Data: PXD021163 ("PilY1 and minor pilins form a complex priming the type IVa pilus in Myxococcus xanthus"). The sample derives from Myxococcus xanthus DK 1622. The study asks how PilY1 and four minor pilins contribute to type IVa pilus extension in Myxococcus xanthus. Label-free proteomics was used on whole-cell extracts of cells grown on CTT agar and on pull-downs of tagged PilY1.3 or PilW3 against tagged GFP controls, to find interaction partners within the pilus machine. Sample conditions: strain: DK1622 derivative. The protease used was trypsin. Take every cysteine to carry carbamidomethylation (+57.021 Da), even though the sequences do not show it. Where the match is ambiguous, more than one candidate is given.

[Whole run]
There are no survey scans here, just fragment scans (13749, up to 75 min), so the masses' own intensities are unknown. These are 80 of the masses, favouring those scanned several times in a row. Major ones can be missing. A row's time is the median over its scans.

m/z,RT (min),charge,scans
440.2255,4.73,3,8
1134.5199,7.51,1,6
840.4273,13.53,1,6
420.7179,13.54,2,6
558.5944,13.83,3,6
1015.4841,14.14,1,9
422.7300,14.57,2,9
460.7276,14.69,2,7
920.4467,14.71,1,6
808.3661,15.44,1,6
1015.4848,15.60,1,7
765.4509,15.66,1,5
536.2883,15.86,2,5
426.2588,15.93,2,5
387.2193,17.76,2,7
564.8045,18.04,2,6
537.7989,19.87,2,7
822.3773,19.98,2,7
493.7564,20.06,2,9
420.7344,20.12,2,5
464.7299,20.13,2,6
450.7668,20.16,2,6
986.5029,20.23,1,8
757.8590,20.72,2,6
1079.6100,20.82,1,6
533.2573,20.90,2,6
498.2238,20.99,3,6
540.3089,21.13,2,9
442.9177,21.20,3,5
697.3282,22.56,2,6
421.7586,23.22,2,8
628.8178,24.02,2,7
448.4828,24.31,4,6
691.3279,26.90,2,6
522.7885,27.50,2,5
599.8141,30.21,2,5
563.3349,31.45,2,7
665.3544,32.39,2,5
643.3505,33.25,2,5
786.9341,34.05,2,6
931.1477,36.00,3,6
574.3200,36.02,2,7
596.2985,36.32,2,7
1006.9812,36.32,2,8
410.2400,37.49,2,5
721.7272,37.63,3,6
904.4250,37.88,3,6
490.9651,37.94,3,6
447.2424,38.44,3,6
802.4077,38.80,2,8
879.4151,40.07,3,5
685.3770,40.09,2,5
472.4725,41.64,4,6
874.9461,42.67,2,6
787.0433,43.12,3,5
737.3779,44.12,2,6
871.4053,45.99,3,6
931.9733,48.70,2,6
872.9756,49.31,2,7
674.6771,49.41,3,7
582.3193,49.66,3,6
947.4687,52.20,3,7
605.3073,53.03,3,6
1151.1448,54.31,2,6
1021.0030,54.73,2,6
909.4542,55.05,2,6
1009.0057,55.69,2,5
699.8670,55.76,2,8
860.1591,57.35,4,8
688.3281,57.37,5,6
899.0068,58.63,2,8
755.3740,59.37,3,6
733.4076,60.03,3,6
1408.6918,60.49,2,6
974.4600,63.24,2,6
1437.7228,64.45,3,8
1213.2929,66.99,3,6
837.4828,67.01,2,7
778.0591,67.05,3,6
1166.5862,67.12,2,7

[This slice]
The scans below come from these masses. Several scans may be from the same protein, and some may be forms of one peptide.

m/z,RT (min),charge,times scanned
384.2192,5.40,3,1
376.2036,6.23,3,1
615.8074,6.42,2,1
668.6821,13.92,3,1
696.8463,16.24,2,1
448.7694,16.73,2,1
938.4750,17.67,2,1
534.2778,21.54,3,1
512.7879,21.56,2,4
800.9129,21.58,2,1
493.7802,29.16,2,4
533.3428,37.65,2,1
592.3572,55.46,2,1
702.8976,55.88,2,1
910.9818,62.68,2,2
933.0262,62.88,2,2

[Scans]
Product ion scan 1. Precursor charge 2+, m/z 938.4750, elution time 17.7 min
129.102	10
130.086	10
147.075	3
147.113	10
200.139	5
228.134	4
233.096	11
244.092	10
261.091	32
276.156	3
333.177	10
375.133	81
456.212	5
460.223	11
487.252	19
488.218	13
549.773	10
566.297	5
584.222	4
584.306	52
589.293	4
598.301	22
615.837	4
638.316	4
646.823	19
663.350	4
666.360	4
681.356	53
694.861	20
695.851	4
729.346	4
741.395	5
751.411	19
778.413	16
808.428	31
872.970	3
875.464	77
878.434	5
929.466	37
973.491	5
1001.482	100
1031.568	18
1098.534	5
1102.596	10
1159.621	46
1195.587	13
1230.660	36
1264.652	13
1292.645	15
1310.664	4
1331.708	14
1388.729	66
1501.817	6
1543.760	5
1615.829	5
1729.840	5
Peak assignments: b10 1001.48 | b3 375.13 | y9 875.46 | y15 1388.73 | y7 681.36 | y6 584.31 | y12 1159.62 | prec-18(2+) 929.47 | y13 1230.66 | b2 261.09 | y17(2+) 808.43 | b12(2+) 598.30 | y15(2+) 694.86 | y5 487.25 | y16(2+) 751.41 | b13(2+) 646.82 | y10 1031.57 | y8 778.41 | b13 1292.65 | y14 1331.71 | b12 1195.59 | a13 1264.65 | b4 488.22 | a2 233.10 | a4 460.22 | y3 333.18 | y1 147.11 | b11(2+) 549.77 | y1-17 130.09 | internal EN 244.09 | y1-18 129.10 | y11 1102.60 | y16 1501.82 | a10 973.49 | y6-18 566.30 | b16 1543.76 | internal NL-28 200.14 | b18 1729.84 | b11 1098.53 | internal NL 228.13 | y14(2+) 666.36 | y13(2+) 615.84 | b13-17(2+) 638.32 | y7-18 663.35 | b12-18(2+) 589.29 | y2 276.16
Likeliest peptide: MENLGTAGARPPPPPGGEK (confidence 0.99)
Protein: Cell shape determination protein CcmA (MXAN_7475, Q1CVJ5)

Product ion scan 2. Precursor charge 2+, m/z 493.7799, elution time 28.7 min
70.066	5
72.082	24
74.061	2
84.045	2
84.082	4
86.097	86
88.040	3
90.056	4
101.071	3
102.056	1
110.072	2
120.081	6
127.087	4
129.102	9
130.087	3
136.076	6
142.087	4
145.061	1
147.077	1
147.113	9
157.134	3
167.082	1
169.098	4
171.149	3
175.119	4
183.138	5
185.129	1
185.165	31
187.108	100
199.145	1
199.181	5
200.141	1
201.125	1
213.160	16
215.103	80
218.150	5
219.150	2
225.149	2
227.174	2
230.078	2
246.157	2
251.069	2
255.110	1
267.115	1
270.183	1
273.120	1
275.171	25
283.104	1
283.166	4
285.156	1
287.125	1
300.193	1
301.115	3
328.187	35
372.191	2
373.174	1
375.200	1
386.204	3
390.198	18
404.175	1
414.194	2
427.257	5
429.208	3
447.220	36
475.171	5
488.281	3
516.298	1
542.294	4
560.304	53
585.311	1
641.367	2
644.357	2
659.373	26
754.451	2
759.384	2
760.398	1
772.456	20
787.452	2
Peak assignments: a2 187.11 | immonium L/I 86.10 | b2 215.10 | y6 560.30 | y5 447.22 | b3 328.19 | internal VL-28 185.17 | y7 659.37 | y3 275.17 | immonium V 72.08 | y8 772.46 | y4 390.20 | internal VL 213.16 | y1-18 129.10 | y1 147.11 | b4 427.26 | y2 218.15 | immonium K-17 84.08 | y6-18 542.29 | internal GDGA 301.12 | y5-18 429.21 | y1-17 130.09 | a1 88.04 | y4-18 372.19 | y7-18 641.37 | y8-18 754.45 | internal GDG 230.08 | a3 300.19 | y2-18 200.14 | y4-17 373.17 | internal VIG 270.18 | y2-17 201.13
Likeliest peptide: DVLVIGDGAK (confidence 0.99)
Protein: Cell shape determination protein CcmA (MXAN_7475, Q1CVJ5)

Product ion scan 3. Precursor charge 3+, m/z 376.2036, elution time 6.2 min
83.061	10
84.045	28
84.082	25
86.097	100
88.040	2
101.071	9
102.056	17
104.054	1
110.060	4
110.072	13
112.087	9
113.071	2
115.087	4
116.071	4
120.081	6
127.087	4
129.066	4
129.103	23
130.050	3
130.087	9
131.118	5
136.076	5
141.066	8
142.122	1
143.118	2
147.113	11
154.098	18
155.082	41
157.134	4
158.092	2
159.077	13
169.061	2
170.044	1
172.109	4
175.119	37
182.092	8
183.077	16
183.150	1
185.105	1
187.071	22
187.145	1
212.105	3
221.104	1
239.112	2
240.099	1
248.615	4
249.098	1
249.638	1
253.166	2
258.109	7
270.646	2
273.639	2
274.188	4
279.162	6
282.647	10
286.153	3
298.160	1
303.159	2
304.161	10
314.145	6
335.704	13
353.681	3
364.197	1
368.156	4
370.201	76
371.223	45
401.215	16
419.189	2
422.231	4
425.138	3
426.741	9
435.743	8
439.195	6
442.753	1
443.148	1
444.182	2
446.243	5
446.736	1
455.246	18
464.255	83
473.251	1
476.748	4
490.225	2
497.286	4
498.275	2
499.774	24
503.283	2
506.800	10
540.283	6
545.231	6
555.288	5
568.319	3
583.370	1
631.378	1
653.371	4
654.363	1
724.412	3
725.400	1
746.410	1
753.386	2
Peak assignments: immonium L/I 86.10 | y8(2+) 464.26 | prec-18(3+) 370.20 | y6(2+) 371.22 | y1 175.12 | immonium E-18 84.05 | y9(2+) 499.77 | internal GE 187.07 | y8-18(2+) 455.25 | immonium E 102.06 | b2-17 183.08 | y3 401.22 | y5(2+) 335.70 | internal GE-28 159.08 | y2 304.16 | y7-18(2+) 426.74 | immonium R-17 112.09 | a1 101.07 | y7(2+) 435.74 | b2-18 182.09 | internal AGE 258.11 | y4(2+) 279.16 | b5-18 439.20 | a2 172.11 | b4-18 368.16 | b9(2+) 476.75 | internal AG 129.07 | y5-17 653.37 | y6-17 724.41 | y2-18 286.15 | y1-17 158.09 | y4-17(2+) 270.65 | b3-18 239.11 | internal GE-18 169.06 | b3-17 240.10
Likeliest peptide: QAGEAIRPER (confidence 0.99)
Protein: Lipoprotein (MXAN_3504, Q1D6M5)

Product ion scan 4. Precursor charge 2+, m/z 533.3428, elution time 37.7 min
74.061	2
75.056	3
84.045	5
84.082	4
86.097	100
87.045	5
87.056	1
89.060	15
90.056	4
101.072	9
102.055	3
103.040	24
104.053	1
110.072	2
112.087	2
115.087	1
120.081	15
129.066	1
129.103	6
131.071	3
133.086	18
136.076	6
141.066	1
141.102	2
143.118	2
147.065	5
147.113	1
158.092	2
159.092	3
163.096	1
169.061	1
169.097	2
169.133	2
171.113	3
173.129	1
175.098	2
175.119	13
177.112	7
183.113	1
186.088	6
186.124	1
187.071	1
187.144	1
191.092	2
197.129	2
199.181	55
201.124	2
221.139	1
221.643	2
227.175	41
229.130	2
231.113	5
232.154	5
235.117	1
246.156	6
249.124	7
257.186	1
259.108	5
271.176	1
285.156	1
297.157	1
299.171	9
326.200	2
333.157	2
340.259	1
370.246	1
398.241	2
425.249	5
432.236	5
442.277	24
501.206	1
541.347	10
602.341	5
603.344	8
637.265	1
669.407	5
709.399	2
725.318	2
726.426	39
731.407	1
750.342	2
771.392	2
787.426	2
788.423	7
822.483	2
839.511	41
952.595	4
Peak assignments: immonium L/I 86.10 | a2 199.18 | b2 227.18 | y8 839.51 | y7 726.43 | y4 442.28 | y1 175.12 | y5 541.35 | internal LGQ 299.17 | immonium Q 101.07 | internal GQ 186.09 | y2 246.16 | y6 669.41 | y4-17 425.25 | immonium Q-17 84.05 | y9 952.60 | internal LG 171.11 | y1-17 158.09 | internal VP-28 169.13 | internal VP 197.13 | internal LG-28 143.12 | y7-17 709.40 | internal LGQV 398.24 | immonium R-17 112.09 | y8-17 822.48 | y2-17 229.13 | internal GQV 285.16 | b3 340.26 | y5(2+) 271.18
Likeliest peptide: ILLGQVPVAR (confidence 0.99)
Protein: Lipoprotein (MXAN_5734, Q1D0F2)

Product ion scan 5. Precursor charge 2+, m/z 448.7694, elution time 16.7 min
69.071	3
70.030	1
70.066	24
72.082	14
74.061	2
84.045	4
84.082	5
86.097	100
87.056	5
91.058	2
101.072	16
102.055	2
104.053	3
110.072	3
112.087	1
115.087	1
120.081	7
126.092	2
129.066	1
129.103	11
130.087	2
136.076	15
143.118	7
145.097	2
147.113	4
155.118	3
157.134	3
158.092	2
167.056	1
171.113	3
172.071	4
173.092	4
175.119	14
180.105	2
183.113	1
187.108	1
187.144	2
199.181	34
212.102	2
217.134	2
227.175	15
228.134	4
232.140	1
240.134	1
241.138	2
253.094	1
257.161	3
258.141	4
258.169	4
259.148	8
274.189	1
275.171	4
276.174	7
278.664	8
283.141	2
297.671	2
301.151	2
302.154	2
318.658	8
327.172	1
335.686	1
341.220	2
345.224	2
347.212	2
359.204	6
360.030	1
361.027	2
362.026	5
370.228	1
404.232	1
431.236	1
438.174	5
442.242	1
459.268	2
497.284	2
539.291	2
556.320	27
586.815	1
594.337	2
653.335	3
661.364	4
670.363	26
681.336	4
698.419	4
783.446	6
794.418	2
Peak assignments: immonium L/I 86.10 | a2 199.18 | y5 556.32 | y6 670.36 | immonium P 70.07 | b2 227.18 | y1 175.12 | immonium V 72.08 | y5(2+) 278.66 | internal AV-28 143.12 | y7 783.45 | immonium N 87.06 | internal LN 228.13 | y2-17 257.16 | internal AV 171.11 | y6-17 653.34 | internal NP 212.10 | b3 341.22 | y3 345.22 | y1-17 158.09 | y5-17 539.29 | y4 459.27 | internal PNA 283.14 | immonium R-17 112.09 | y4-17 442.24 | y6(2+) 335.69 | y2 274.19 | y6-17(2+) 327.17
Likeliest peptide: ILNPNAVR (confidence 0.99)
Protein: Lipoprotein (MXAN_5734, Q1D0F2)

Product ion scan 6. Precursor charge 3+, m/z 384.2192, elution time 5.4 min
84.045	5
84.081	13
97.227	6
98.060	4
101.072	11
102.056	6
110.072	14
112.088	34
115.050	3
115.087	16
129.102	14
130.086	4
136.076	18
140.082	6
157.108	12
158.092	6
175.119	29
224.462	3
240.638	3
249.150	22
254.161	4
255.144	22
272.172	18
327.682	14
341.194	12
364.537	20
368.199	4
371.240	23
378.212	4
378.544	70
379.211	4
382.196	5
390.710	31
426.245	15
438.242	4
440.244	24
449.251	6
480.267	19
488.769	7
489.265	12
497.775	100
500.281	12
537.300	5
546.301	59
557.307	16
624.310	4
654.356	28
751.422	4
Peak assignments: y9(2+) 497.78 | prec-17(3+) 378.54 | immonium R-17 112.09 | b7(2+) 390.71 | y1 175.12 | y6 654.36 | b8(2+) 440.24 | y3 371.24 | b4(2+) 249.15 | y2-17 255.14 | b4-17 480.27 | y2 272.17 | y5 557.31 | y6(2+) 327.68 | b3 341.19 | y1-18 157.11 | y9-17(2+) 489.27 | y4 500.28 | b9(2+) 488.77 | y8(2+) 449.25 | y1-17 158.09 | immonium E 102.06 | b7-17(2+) 382.20 | immonium E-18 84.05 | b2 254.16 | internal PSRPGE 624.31 | prec-18(3+) 378.21 | b4-17(2+) 240.64
Likeliest peptide: RPSRPGEVPR (confidence 0.99)
Protein: MaoC domain protein (MXAN_1481, Q1DC85)

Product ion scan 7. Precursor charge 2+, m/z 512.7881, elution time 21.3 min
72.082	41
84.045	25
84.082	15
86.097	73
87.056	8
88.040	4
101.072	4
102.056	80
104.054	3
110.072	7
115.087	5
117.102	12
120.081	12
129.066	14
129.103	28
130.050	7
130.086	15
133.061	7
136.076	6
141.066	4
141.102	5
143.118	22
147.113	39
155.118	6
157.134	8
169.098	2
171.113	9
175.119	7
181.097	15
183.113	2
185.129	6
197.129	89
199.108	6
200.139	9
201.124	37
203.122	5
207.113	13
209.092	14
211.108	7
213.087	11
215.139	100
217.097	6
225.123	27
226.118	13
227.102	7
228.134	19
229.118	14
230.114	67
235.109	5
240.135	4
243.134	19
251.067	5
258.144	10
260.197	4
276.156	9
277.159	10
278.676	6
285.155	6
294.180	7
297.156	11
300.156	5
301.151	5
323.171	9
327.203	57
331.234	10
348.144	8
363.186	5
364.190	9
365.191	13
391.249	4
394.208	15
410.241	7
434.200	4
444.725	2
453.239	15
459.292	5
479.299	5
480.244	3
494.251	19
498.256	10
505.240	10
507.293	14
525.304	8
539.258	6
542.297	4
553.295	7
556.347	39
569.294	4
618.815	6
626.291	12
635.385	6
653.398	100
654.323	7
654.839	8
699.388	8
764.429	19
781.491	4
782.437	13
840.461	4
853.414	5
Peak assignments: a2 215.14 | y6 653.40 | a1 102.06 | immonium L/I 86.10 | y6(2+) 327.20 | y1 147.11 | y5 556.35 | y1-18 129.10 | b2-18 225.12 | immonium E-18 84.05 | b2 243.13 | y7-18 764.43 | immonium K-17 84.08 | y1-17 130.09 | internal PPQA 394.21 | internal PPQAI 507.29 | y7 782.44 | internal PQA 297.16 | y3 331.23 | internal PPQ 323.17 | internal PQAI 410.24 | y5(2+) 278.68 | y4 459.29 | immonium Q 101.07 | y2 260.20
Likeliest peptide: EIEPPQAIK (confidence 0.99)
Protein: Protein QmcA (MXAN_3984, Q1D5A9)

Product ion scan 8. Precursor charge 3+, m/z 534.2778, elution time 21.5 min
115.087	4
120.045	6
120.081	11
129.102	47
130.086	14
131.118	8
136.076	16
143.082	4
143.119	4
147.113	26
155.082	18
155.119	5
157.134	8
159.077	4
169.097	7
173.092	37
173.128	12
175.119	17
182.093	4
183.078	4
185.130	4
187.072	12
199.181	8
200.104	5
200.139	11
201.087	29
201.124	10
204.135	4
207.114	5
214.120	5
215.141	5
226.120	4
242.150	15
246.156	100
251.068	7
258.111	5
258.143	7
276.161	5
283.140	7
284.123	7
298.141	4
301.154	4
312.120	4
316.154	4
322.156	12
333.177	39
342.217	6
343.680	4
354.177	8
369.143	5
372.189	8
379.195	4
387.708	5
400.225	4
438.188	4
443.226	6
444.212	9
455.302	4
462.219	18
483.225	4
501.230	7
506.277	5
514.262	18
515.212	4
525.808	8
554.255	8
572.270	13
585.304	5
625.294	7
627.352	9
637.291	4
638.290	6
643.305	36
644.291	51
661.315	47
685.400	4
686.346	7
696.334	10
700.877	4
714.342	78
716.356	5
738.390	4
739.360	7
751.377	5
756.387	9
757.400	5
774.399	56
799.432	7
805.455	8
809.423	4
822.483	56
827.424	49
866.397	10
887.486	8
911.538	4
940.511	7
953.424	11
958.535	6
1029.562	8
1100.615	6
Peak assignments: b8 714.34 | y7 774.40 | y6-17 644.29 | b9 827.42 | y6 661.32 | y1-18 129.10 | y3 333.18 | a2 173.09 | b7 643.31 | b2 201.09 | y1 147.11 | y4 462.22 | internal LQ 242.15 | y1-17 130.09 | b6 572.27 | b7(2+) 322.16 | internal EG 187.07 | internal KA 200.14 | b8-18 696.33 | y7-18 756.39 | y4-18 444.21 | y10 1029.56 | b6-18 554.26 | y8 887.49 | internal GDKA 372.19 | internal AI-28 157.13 | b7-18 625.29 | b5 501.23 | y2-18 258.14 | a8 686.35 | b10 940.51 | a9 799.43 | b3 258.11 | y7(2+) 387.71 | internal QA 200.10 | y10-18(2+) 506.28 | internal AAA 214.12 | b9-18 809.42 | y3-17 316.15 | internal AA-28 115.09 | internal EG-28 159.08 | b5-18 483.23 | b2-18 183.08 | y14(2+) 700.88 | y7-17(2+) 379.20 | internal AA 143.08 | internal AI 185.13
Likeliest peptide: AEGDKAAAILQAEGEK (confidence 0.99)
Protein: Protein QmcA (MXAN_3984, Q1D5A9)

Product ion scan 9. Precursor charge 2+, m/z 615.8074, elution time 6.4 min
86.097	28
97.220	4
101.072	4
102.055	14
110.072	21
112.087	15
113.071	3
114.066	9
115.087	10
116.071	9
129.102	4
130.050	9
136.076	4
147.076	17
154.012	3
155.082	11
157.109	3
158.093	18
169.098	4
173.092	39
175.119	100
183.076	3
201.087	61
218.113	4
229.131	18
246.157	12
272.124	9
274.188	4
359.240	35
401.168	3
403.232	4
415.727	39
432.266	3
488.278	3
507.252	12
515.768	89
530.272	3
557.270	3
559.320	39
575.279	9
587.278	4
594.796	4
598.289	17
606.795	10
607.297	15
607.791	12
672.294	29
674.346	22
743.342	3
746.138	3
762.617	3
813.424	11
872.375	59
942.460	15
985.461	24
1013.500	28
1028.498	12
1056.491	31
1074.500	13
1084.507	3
Peak assignments: y1 175.12 | y9(2+) 515.77 | b2 201.09 | b8 872.38 | y7(2+) 415.73 | a2 173.09 | y5 559.32 | y3 359.24 | b10 1056.49 | b6 672.29 | y9-17 1013.50 | immonium L/I 86.10 | b9 985.46 | y6 674.35 | y1-17 158.09 | y2-17 229.13 | immonium R-17 112.09 | prec-17(2+) 607.30 | y8-17 942.46 | immonium E 102.06 | a10 1028.50 | y2 246.16 | y9-17(2+) 507.25 | y7-17 813.42 | prec-18(2+) 606.80 | b3 272.12 | b7 743.34 | b5 557.27 | y4 488.28 | y1-18 157.11 | b2-18 183.08 | b4 401.17
Likeliest peptide: AEAERDAEIAR (confidence 0.99)
Protein: Protein QmcA (MXAN_3984, Q1D5A9)

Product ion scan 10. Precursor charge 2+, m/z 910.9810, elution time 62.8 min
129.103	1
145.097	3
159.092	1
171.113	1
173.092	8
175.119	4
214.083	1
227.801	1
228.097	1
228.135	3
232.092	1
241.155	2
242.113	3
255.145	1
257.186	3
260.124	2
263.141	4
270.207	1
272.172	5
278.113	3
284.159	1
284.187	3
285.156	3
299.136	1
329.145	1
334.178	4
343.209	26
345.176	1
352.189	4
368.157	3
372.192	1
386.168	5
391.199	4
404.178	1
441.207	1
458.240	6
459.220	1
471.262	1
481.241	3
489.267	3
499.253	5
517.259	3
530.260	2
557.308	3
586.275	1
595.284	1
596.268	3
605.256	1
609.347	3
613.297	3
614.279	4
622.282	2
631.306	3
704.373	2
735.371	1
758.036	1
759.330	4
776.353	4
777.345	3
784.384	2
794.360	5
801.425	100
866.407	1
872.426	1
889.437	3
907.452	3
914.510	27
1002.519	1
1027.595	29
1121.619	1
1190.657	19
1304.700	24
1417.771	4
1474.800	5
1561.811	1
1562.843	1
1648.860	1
Peak assignments: y7 801.43 | y9 1027.60 | y8 914.51 | y3 343.21 | y11 1304.70 | y10 1190.66 | b2 173.09 | y4 458.24 | b5-18 386.17 | b6-18 499.25 | y2 272.17 | b8 794.36 | y13 1474.80 | y1 175.12 | y12 1417.77 | b7-17 614.28 | internal LNY 391.20 | b8-18 776.35 | a2 145.10 | b9 907.45 | b9-18 889.44 | b7 631.31 | y5 557.31 | internal LN 228.14 | internal GLN 285.16 | b7-18 613.30 | b8-17 777.35 | a6 489.27 | b6 517.26 | internal NY 278.11 | b3-18 242.11 | y6 704.37 | internal PFVDA 530.26 | b3 260.12 | b5 404.18 | y2-17 255.15 | internal PFVD 459.22 | y4-17 441.21 | b4-18 329.15 | y15 1648.86 | internal GL 171.11 | internal SSGL 345.18 | b10-18 1002.52 | internal SSG 232.09 | internal SSG-18 214.08
Likeliest peptide: TASSGLNYLIPFVDAPR (confidence 0.99)
Protein: Protein QmcA (MXAN_3984, Q1D5A9)

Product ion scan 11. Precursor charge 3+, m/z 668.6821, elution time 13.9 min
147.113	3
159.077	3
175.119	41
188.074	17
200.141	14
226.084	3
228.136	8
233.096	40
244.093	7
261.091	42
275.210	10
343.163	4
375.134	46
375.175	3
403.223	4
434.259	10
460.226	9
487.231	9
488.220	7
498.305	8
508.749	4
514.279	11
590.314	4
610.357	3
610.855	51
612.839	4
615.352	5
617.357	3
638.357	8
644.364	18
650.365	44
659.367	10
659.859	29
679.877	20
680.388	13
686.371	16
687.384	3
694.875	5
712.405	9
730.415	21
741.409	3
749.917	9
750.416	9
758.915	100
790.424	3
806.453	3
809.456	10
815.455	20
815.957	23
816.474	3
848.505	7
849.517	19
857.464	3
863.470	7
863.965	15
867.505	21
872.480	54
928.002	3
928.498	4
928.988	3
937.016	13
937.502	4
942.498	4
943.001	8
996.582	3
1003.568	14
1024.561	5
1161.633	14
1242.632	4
Relative to scan 1, this peptide measures about 128.09 Da heavier. Shared peaks include scan 1's b2, b3, b4 and y1. Shifted by that mass, divided by the ion's charge: that scan's y5 to 615.35 (y6 here), y6 to 712.41 (y7 here), y7 to 809.46 (y8 here), y9 to 1003.57 (y10 here), y13(2+) to 679.88 (y14(2+) here).
Peak assignments: y16(2+) 758.92 | y18(2+) 872.48 | b3 375.13 | b2 261.09 | a2 233.10 | y17(2+)+i 815.96 | y15(2+) 730.42 | y14(2+) 679.88 | y17(2+) 815.46 | y13(2+) 644.36 | y18-17(2+) 863.97 | internal NL-28 200.14 | y10 1003.57 | y19(2+) 937.02 | y8 809.46 | y2 275.21 | a4 460.23 | y7 712.41 | y16-17(2+) 750.42 | y16-18(2+) 749.92 | internal NL 228.14 | internal EN 244.09 | b4 488.22 | y18-18(2+) 863.47 | y6 615.35 | y19-17(2+) 928.50 | y1 147.11 | y19-18(2+) 928.00 | internal GT 159.08 | y17-18(2+) 806.45 | internal EN-18 226.08
Likeliest peptide: MENLGTAGARPPPPPGGEKK (confidence 0.99)
Protein: Cell shape determination protein CcmA (MXAN_7475, Q1CVJ5)

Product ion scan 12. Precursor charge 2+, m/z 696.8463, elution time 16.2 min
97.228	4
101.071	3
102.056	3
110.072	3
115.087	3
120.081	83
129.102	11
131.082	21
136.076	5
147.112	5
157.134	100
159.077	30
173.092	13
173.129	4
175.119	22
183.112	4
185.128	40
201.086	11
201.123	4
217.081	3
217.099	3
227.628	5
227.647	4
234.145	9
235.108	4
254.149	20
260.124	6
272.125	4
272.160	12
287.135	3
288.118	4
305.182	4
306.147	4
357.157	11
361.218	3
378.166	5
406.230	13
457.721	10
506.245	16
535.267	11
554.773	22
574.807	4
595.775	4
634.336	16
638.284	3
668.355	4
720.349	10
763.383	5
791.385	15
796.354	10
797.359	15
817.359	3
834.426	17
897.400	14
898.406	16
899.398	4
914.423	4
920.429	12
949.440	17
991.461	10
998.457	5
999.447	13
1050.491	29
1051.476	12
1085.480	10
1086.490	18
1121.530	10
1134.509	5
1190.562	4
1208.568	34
Peak assignments: a2 157.13 | b2 185.13 | y12 1208.57 | internal SA 159.08 | y10 1050.49 | internal SA-28 131.08 | b3-18 254.15 | y8 834.43 | y9 949.44 | y6 634.34 | y4 406.23 | internal AT 173.09 | b3 272.16 | y1-18 129.10 | internal AE 201.09 | y5 535.27 | y11 1121.53 | y2 234.15 | internal SAT 260.12 | y7 763.38 | y1 147.11 | internal IS-18 183.11 | y12-18(2+) 595.78 | internal IS-28 173.13 | y3 305.18 | internal ATD 288.12 | internal IS 201.12 | y12-18 1190.56 | immonium E 102.06 | internal TD 217.08
Likeliest peptide: AISATDAEVETASK (confidence 0.99)
Protein: Conserved domain protein (MXAN_1732, Q1DBJ1)

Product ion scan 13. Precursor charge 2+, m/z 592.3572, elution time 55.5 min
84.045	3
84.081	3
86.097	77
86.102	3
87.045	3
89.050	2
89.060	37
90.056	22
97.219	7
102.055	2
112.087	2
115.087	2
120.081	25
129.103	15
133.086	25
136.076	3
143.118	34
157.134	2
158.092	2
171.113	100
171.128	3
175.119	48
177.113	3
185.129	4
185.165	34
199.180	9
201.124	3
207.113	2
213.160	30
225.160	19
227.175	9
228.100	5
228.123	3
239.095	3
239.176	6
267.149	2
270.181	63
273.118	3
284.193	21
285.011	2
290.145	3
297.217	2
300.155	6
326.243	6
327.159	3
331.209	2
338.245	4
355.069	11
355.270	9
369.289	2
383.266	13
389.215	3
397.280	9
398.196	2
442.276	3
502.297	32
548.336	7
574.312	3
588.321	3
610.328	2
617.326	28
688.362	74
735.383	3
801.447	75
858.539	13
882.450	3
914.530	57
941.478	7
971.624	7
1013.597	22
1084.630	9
Peak assignments: b2 171.11 | immonium L/I 86.10 | y7 801.45 | y6 688.36 | b3 270.18 | y8 914.53 | y1 175.12 | internal VL-28 185.17 | a2 143.12 | y4 502.30 | internal VL 213.16 | y5 617.33 | y9 1013.60 | b4 383.27 | internal LL-28 199.18 | a4 355.27 | internal AVLL 397.28 | internal LL 227.18 | y10 1084.63 | internal LAD 300.16 | internal VLL 326.24 | internal LA 185.13 | y2 290.15 | y3 389.22 | y2-17 273.12 | y1-17 158.09 | internal LA-28 157.13 | immonium R-17 112.09
Likeliest peptide: VAVLLADLVDR (confidence 0.99)
Protein: tRNA nucleotidyltransferase/poly(A) polymerase family protein (MXAN_3498, Q1D6N1)

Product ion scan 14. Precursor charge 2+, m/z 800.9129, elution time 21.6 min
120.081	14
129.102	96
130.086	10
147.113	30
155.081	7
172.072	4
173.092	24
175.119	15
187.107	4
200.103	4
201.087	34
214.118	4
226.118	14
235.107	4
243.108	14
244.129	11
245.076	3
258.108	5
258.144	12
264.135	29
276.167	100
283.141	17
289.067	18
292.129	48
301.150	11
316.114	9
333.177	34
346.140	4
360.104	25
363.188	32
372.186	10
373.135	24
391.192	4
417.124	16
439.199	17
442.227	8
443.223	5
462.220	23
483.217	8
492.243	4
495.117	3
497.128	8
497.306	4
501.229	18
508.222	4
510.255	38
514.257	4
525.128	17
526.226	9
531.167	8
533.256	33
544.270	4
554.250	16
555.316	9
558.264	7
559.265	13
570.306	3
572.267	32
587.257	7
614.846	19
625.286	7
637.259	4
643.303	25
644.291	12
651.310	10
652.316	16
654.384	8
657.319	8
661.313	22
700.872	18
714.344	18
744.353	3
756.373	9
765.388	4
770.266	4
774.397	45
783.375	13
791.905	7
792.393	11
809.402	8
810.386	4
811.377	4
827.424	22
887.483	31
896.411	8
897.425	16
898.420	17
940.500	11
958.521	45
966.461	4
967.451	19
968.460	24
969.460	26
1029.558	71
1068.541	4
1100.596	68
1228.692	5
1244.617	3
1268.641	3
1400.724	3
Same neutral mass as scan 8, in a different charge state and at about the same time. Recurring here: that scan's y1, y3, y4, y6, y7, y8, y10 and y14(2+).
Peak assignments: y1-18 129.10 | y10 1029.56 | y11 1100.60 | y9 958.52 | y7 774.40 | b2 201.09 | y3 333.18 | y5 533.26 | b6 572.27 | y8 887.48 | y1 147.11 | b7 643.30 | b4 373.14 | a2 173.09 | y4 462.22 | y6 661.31 | b9 827.42 | y12(2+) 614.85 | b5 501.23 | b8 714.34 | y14(2+) 700.87 | b6-18 554.25 | y6-17 644.29 | y2-18 258.14 | b10 940.50 | prec-17(2+) 792.39 | internal GDK 301.15 | internal DK 244.13 | internal GDKA 372.19 | y1-17 130.09 | internal EGE 316.11 | b5-18 483.22 | internal LQAE 442.23 | prec-18(2+) 791.91 | b7-18 625.29 | b3 258.11 | y12 1228.69 | a6 544.27 | y15(2+) 765.39 | internal AAA 214.12 | internal QA 200.10 | b13 1268.64 | b12(2+) 570.31 | y14 1400.72
Likeliest peptide: AEGDKAAAILQAEGEK (confidence 0.99)
Protein: Protein QmcA (MXAN_3984, Q1D5A9)

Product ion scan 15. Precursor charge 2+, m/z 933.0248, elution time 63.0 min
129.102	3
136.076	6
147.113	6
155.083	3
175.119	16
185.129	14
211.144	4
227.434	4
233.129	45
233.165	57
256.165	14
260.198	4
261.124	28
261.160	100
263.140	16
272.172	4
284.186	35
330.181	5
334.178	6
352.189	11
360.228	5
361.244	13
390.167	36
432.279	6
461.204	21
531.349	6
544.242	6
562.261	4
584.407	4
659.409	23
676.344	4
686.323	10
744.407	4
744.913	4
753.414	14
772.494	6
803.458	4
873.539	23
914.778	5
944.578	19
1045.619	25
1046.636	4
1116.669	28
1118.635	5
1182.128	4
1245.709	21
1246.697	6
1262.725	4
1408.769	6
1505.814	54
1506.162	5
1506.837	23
Peak assignments: b2 261.16 | a2 233.17 | y15 1505.81 | internal PY-28 233.13 | internal PYE 390.17 | internal PY 261.12 | y12 1116.67 | y11 1045.62 | y7 659.41 | y9 873.54 | internal PYEA 461.20 | y13 1245.71 | y10 944.58 | y15(2+) 753.41 | y3 361.24 | immonium Y 136.08 | y14 1408.77 | y8 772.49 | y5 531.35 | y4 432.28 | y1 147.11 | b3 360.23 | y15-18(2+)+i 744.91 | y15-18(2+) 744.41 | y2 260.20 | y1-18 129.10
Likeliest peptide: IFVPYEATATLGAVATLK (confidence 0.99)
Protein: Protein QmcA (MXAN_3984, Q1D5A9)

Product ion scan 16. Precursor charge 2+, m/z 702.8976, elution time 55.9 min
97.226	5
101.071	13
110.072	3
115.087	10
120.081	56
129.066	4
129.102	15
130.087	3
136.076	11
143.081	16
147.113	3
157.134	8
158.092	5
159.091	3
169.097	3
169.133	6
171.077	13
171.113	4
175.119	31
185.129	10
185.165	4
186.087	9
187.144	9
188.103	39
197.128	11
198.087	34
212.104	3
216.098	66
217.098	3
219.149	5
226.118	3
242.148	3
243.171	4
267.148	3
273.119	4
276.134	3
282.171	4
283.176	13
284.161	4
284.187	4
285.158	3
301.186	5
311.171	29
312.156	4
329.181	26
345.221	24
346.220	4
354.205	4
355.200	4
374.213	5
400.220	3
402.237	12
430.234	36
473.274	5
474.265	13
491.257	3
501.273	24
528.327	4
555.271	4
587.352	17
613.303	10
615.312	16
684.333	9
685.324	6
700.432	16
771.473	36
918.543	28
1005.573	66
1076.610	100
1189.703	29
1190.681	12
Peak assignments: y10 1076.61 | b2 216.10 | y9 1005.57 | immonium F 120.08 | a2 188.10 | y7 771.47 | b2-18 198.09 | y1 175.12 | y11 1189.70 | b3-18 311.17 | y8 918.54 | b3 329.18 | y3 345.22 | y5 587.35 | y6 700.43 | y4 474.27 | internal IA 185.13 | internal IA-28 157.13 | a3 301.19 | y1-17 158.09 | b3-17 312.16 | internal AV 171.11 | b4 400.22
Likeliest peptide: NTIASFALIEAVR (confidence 0.99)
Protein: Protein HflC (hflC, Q1D7J8)

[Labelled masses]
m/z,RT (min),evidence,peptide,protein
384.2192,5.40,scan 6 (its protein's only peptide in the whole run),RPSRPGEVPR,MaoC domain protein (Q1DC85) (rests on one peptide)
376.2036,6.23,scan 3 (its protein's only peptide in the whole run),QAGEAIRPER,Lipoprotein (Q1D6M5) (rests on one peptide)
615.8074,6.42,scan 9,AEAERDAEIAR,Protein QmcA (Q1D5A9)
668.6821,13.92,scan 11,MENLGTAGARPPPPPGGEKK,Cell shape determination protein CcmA (Q1CVJ5)
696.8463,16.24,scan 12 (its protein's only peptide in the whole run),AISATDAEVETASK,Conserved domain protein (Q1DBJ1) (rests on one peptide)
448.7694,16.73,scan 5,ILNPNAVR,Lipoprotein (Q1D0F2)
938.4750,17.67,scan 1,MENLGTAGARPPPPPGGEK,Cell shape determination protein CcmA (Q1CVJ5)
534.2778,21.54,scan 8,AEGDKAAAILQAEGEK,Protein QmcA (Q1D5A9)
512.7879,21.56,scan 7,EIEPPQAIK,Protein QmcA (Q1D5A9)
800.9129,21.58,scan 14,AEGDKAAAILQAEGEK,Protein QmcA (Q1D5A9)
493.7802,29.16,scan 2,DVLVIGDGAK,Cell shape determination protein CcmA (Q1CVJ5)
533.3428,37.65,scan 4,ILLGQVPVAR,Lipoprotein (Q1D0F2)
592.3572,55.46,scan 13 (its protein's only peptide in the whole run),VAVLLADLVDR,tRNA nucleotidyltransferase/poly(A) polymerase family protein (Q1D6N1) (rests on one peptide)
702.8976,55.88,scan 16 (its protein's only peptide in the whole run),NTIASFALIEAVR,hflC (rests on one peptide)
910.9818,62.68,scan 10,TASSGLNYLIPFVDAPR,Protein QmcA (Q1D5A9)
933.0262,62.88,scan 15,IFVPYEATATLGAVATLK,Protein QmcA (Q1D5A9)

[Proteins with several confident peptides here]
- Scans 1, 2 and 11: 3 peptides of Cell shape determination protein CcmA (MXAN_7475, Q1CVJ5). These scans cover residues 65-74 and 131-150 of its 150 residues.
- Scans 4 and 5: 2 peptides of Lipoprotein (MXAN_5734, Q1D0F2). These scans cover residues 163-170 and 177-186 of its 186 residues.
- Scans 7, 8, 9, 10, 14 and 15: 5 peptides of Protein QmcA (MXAN_3984, Q1D5A9). These scans cover residues 42-58, 176-184, 204-219, 226-236 and 290-307 of its 368 residues.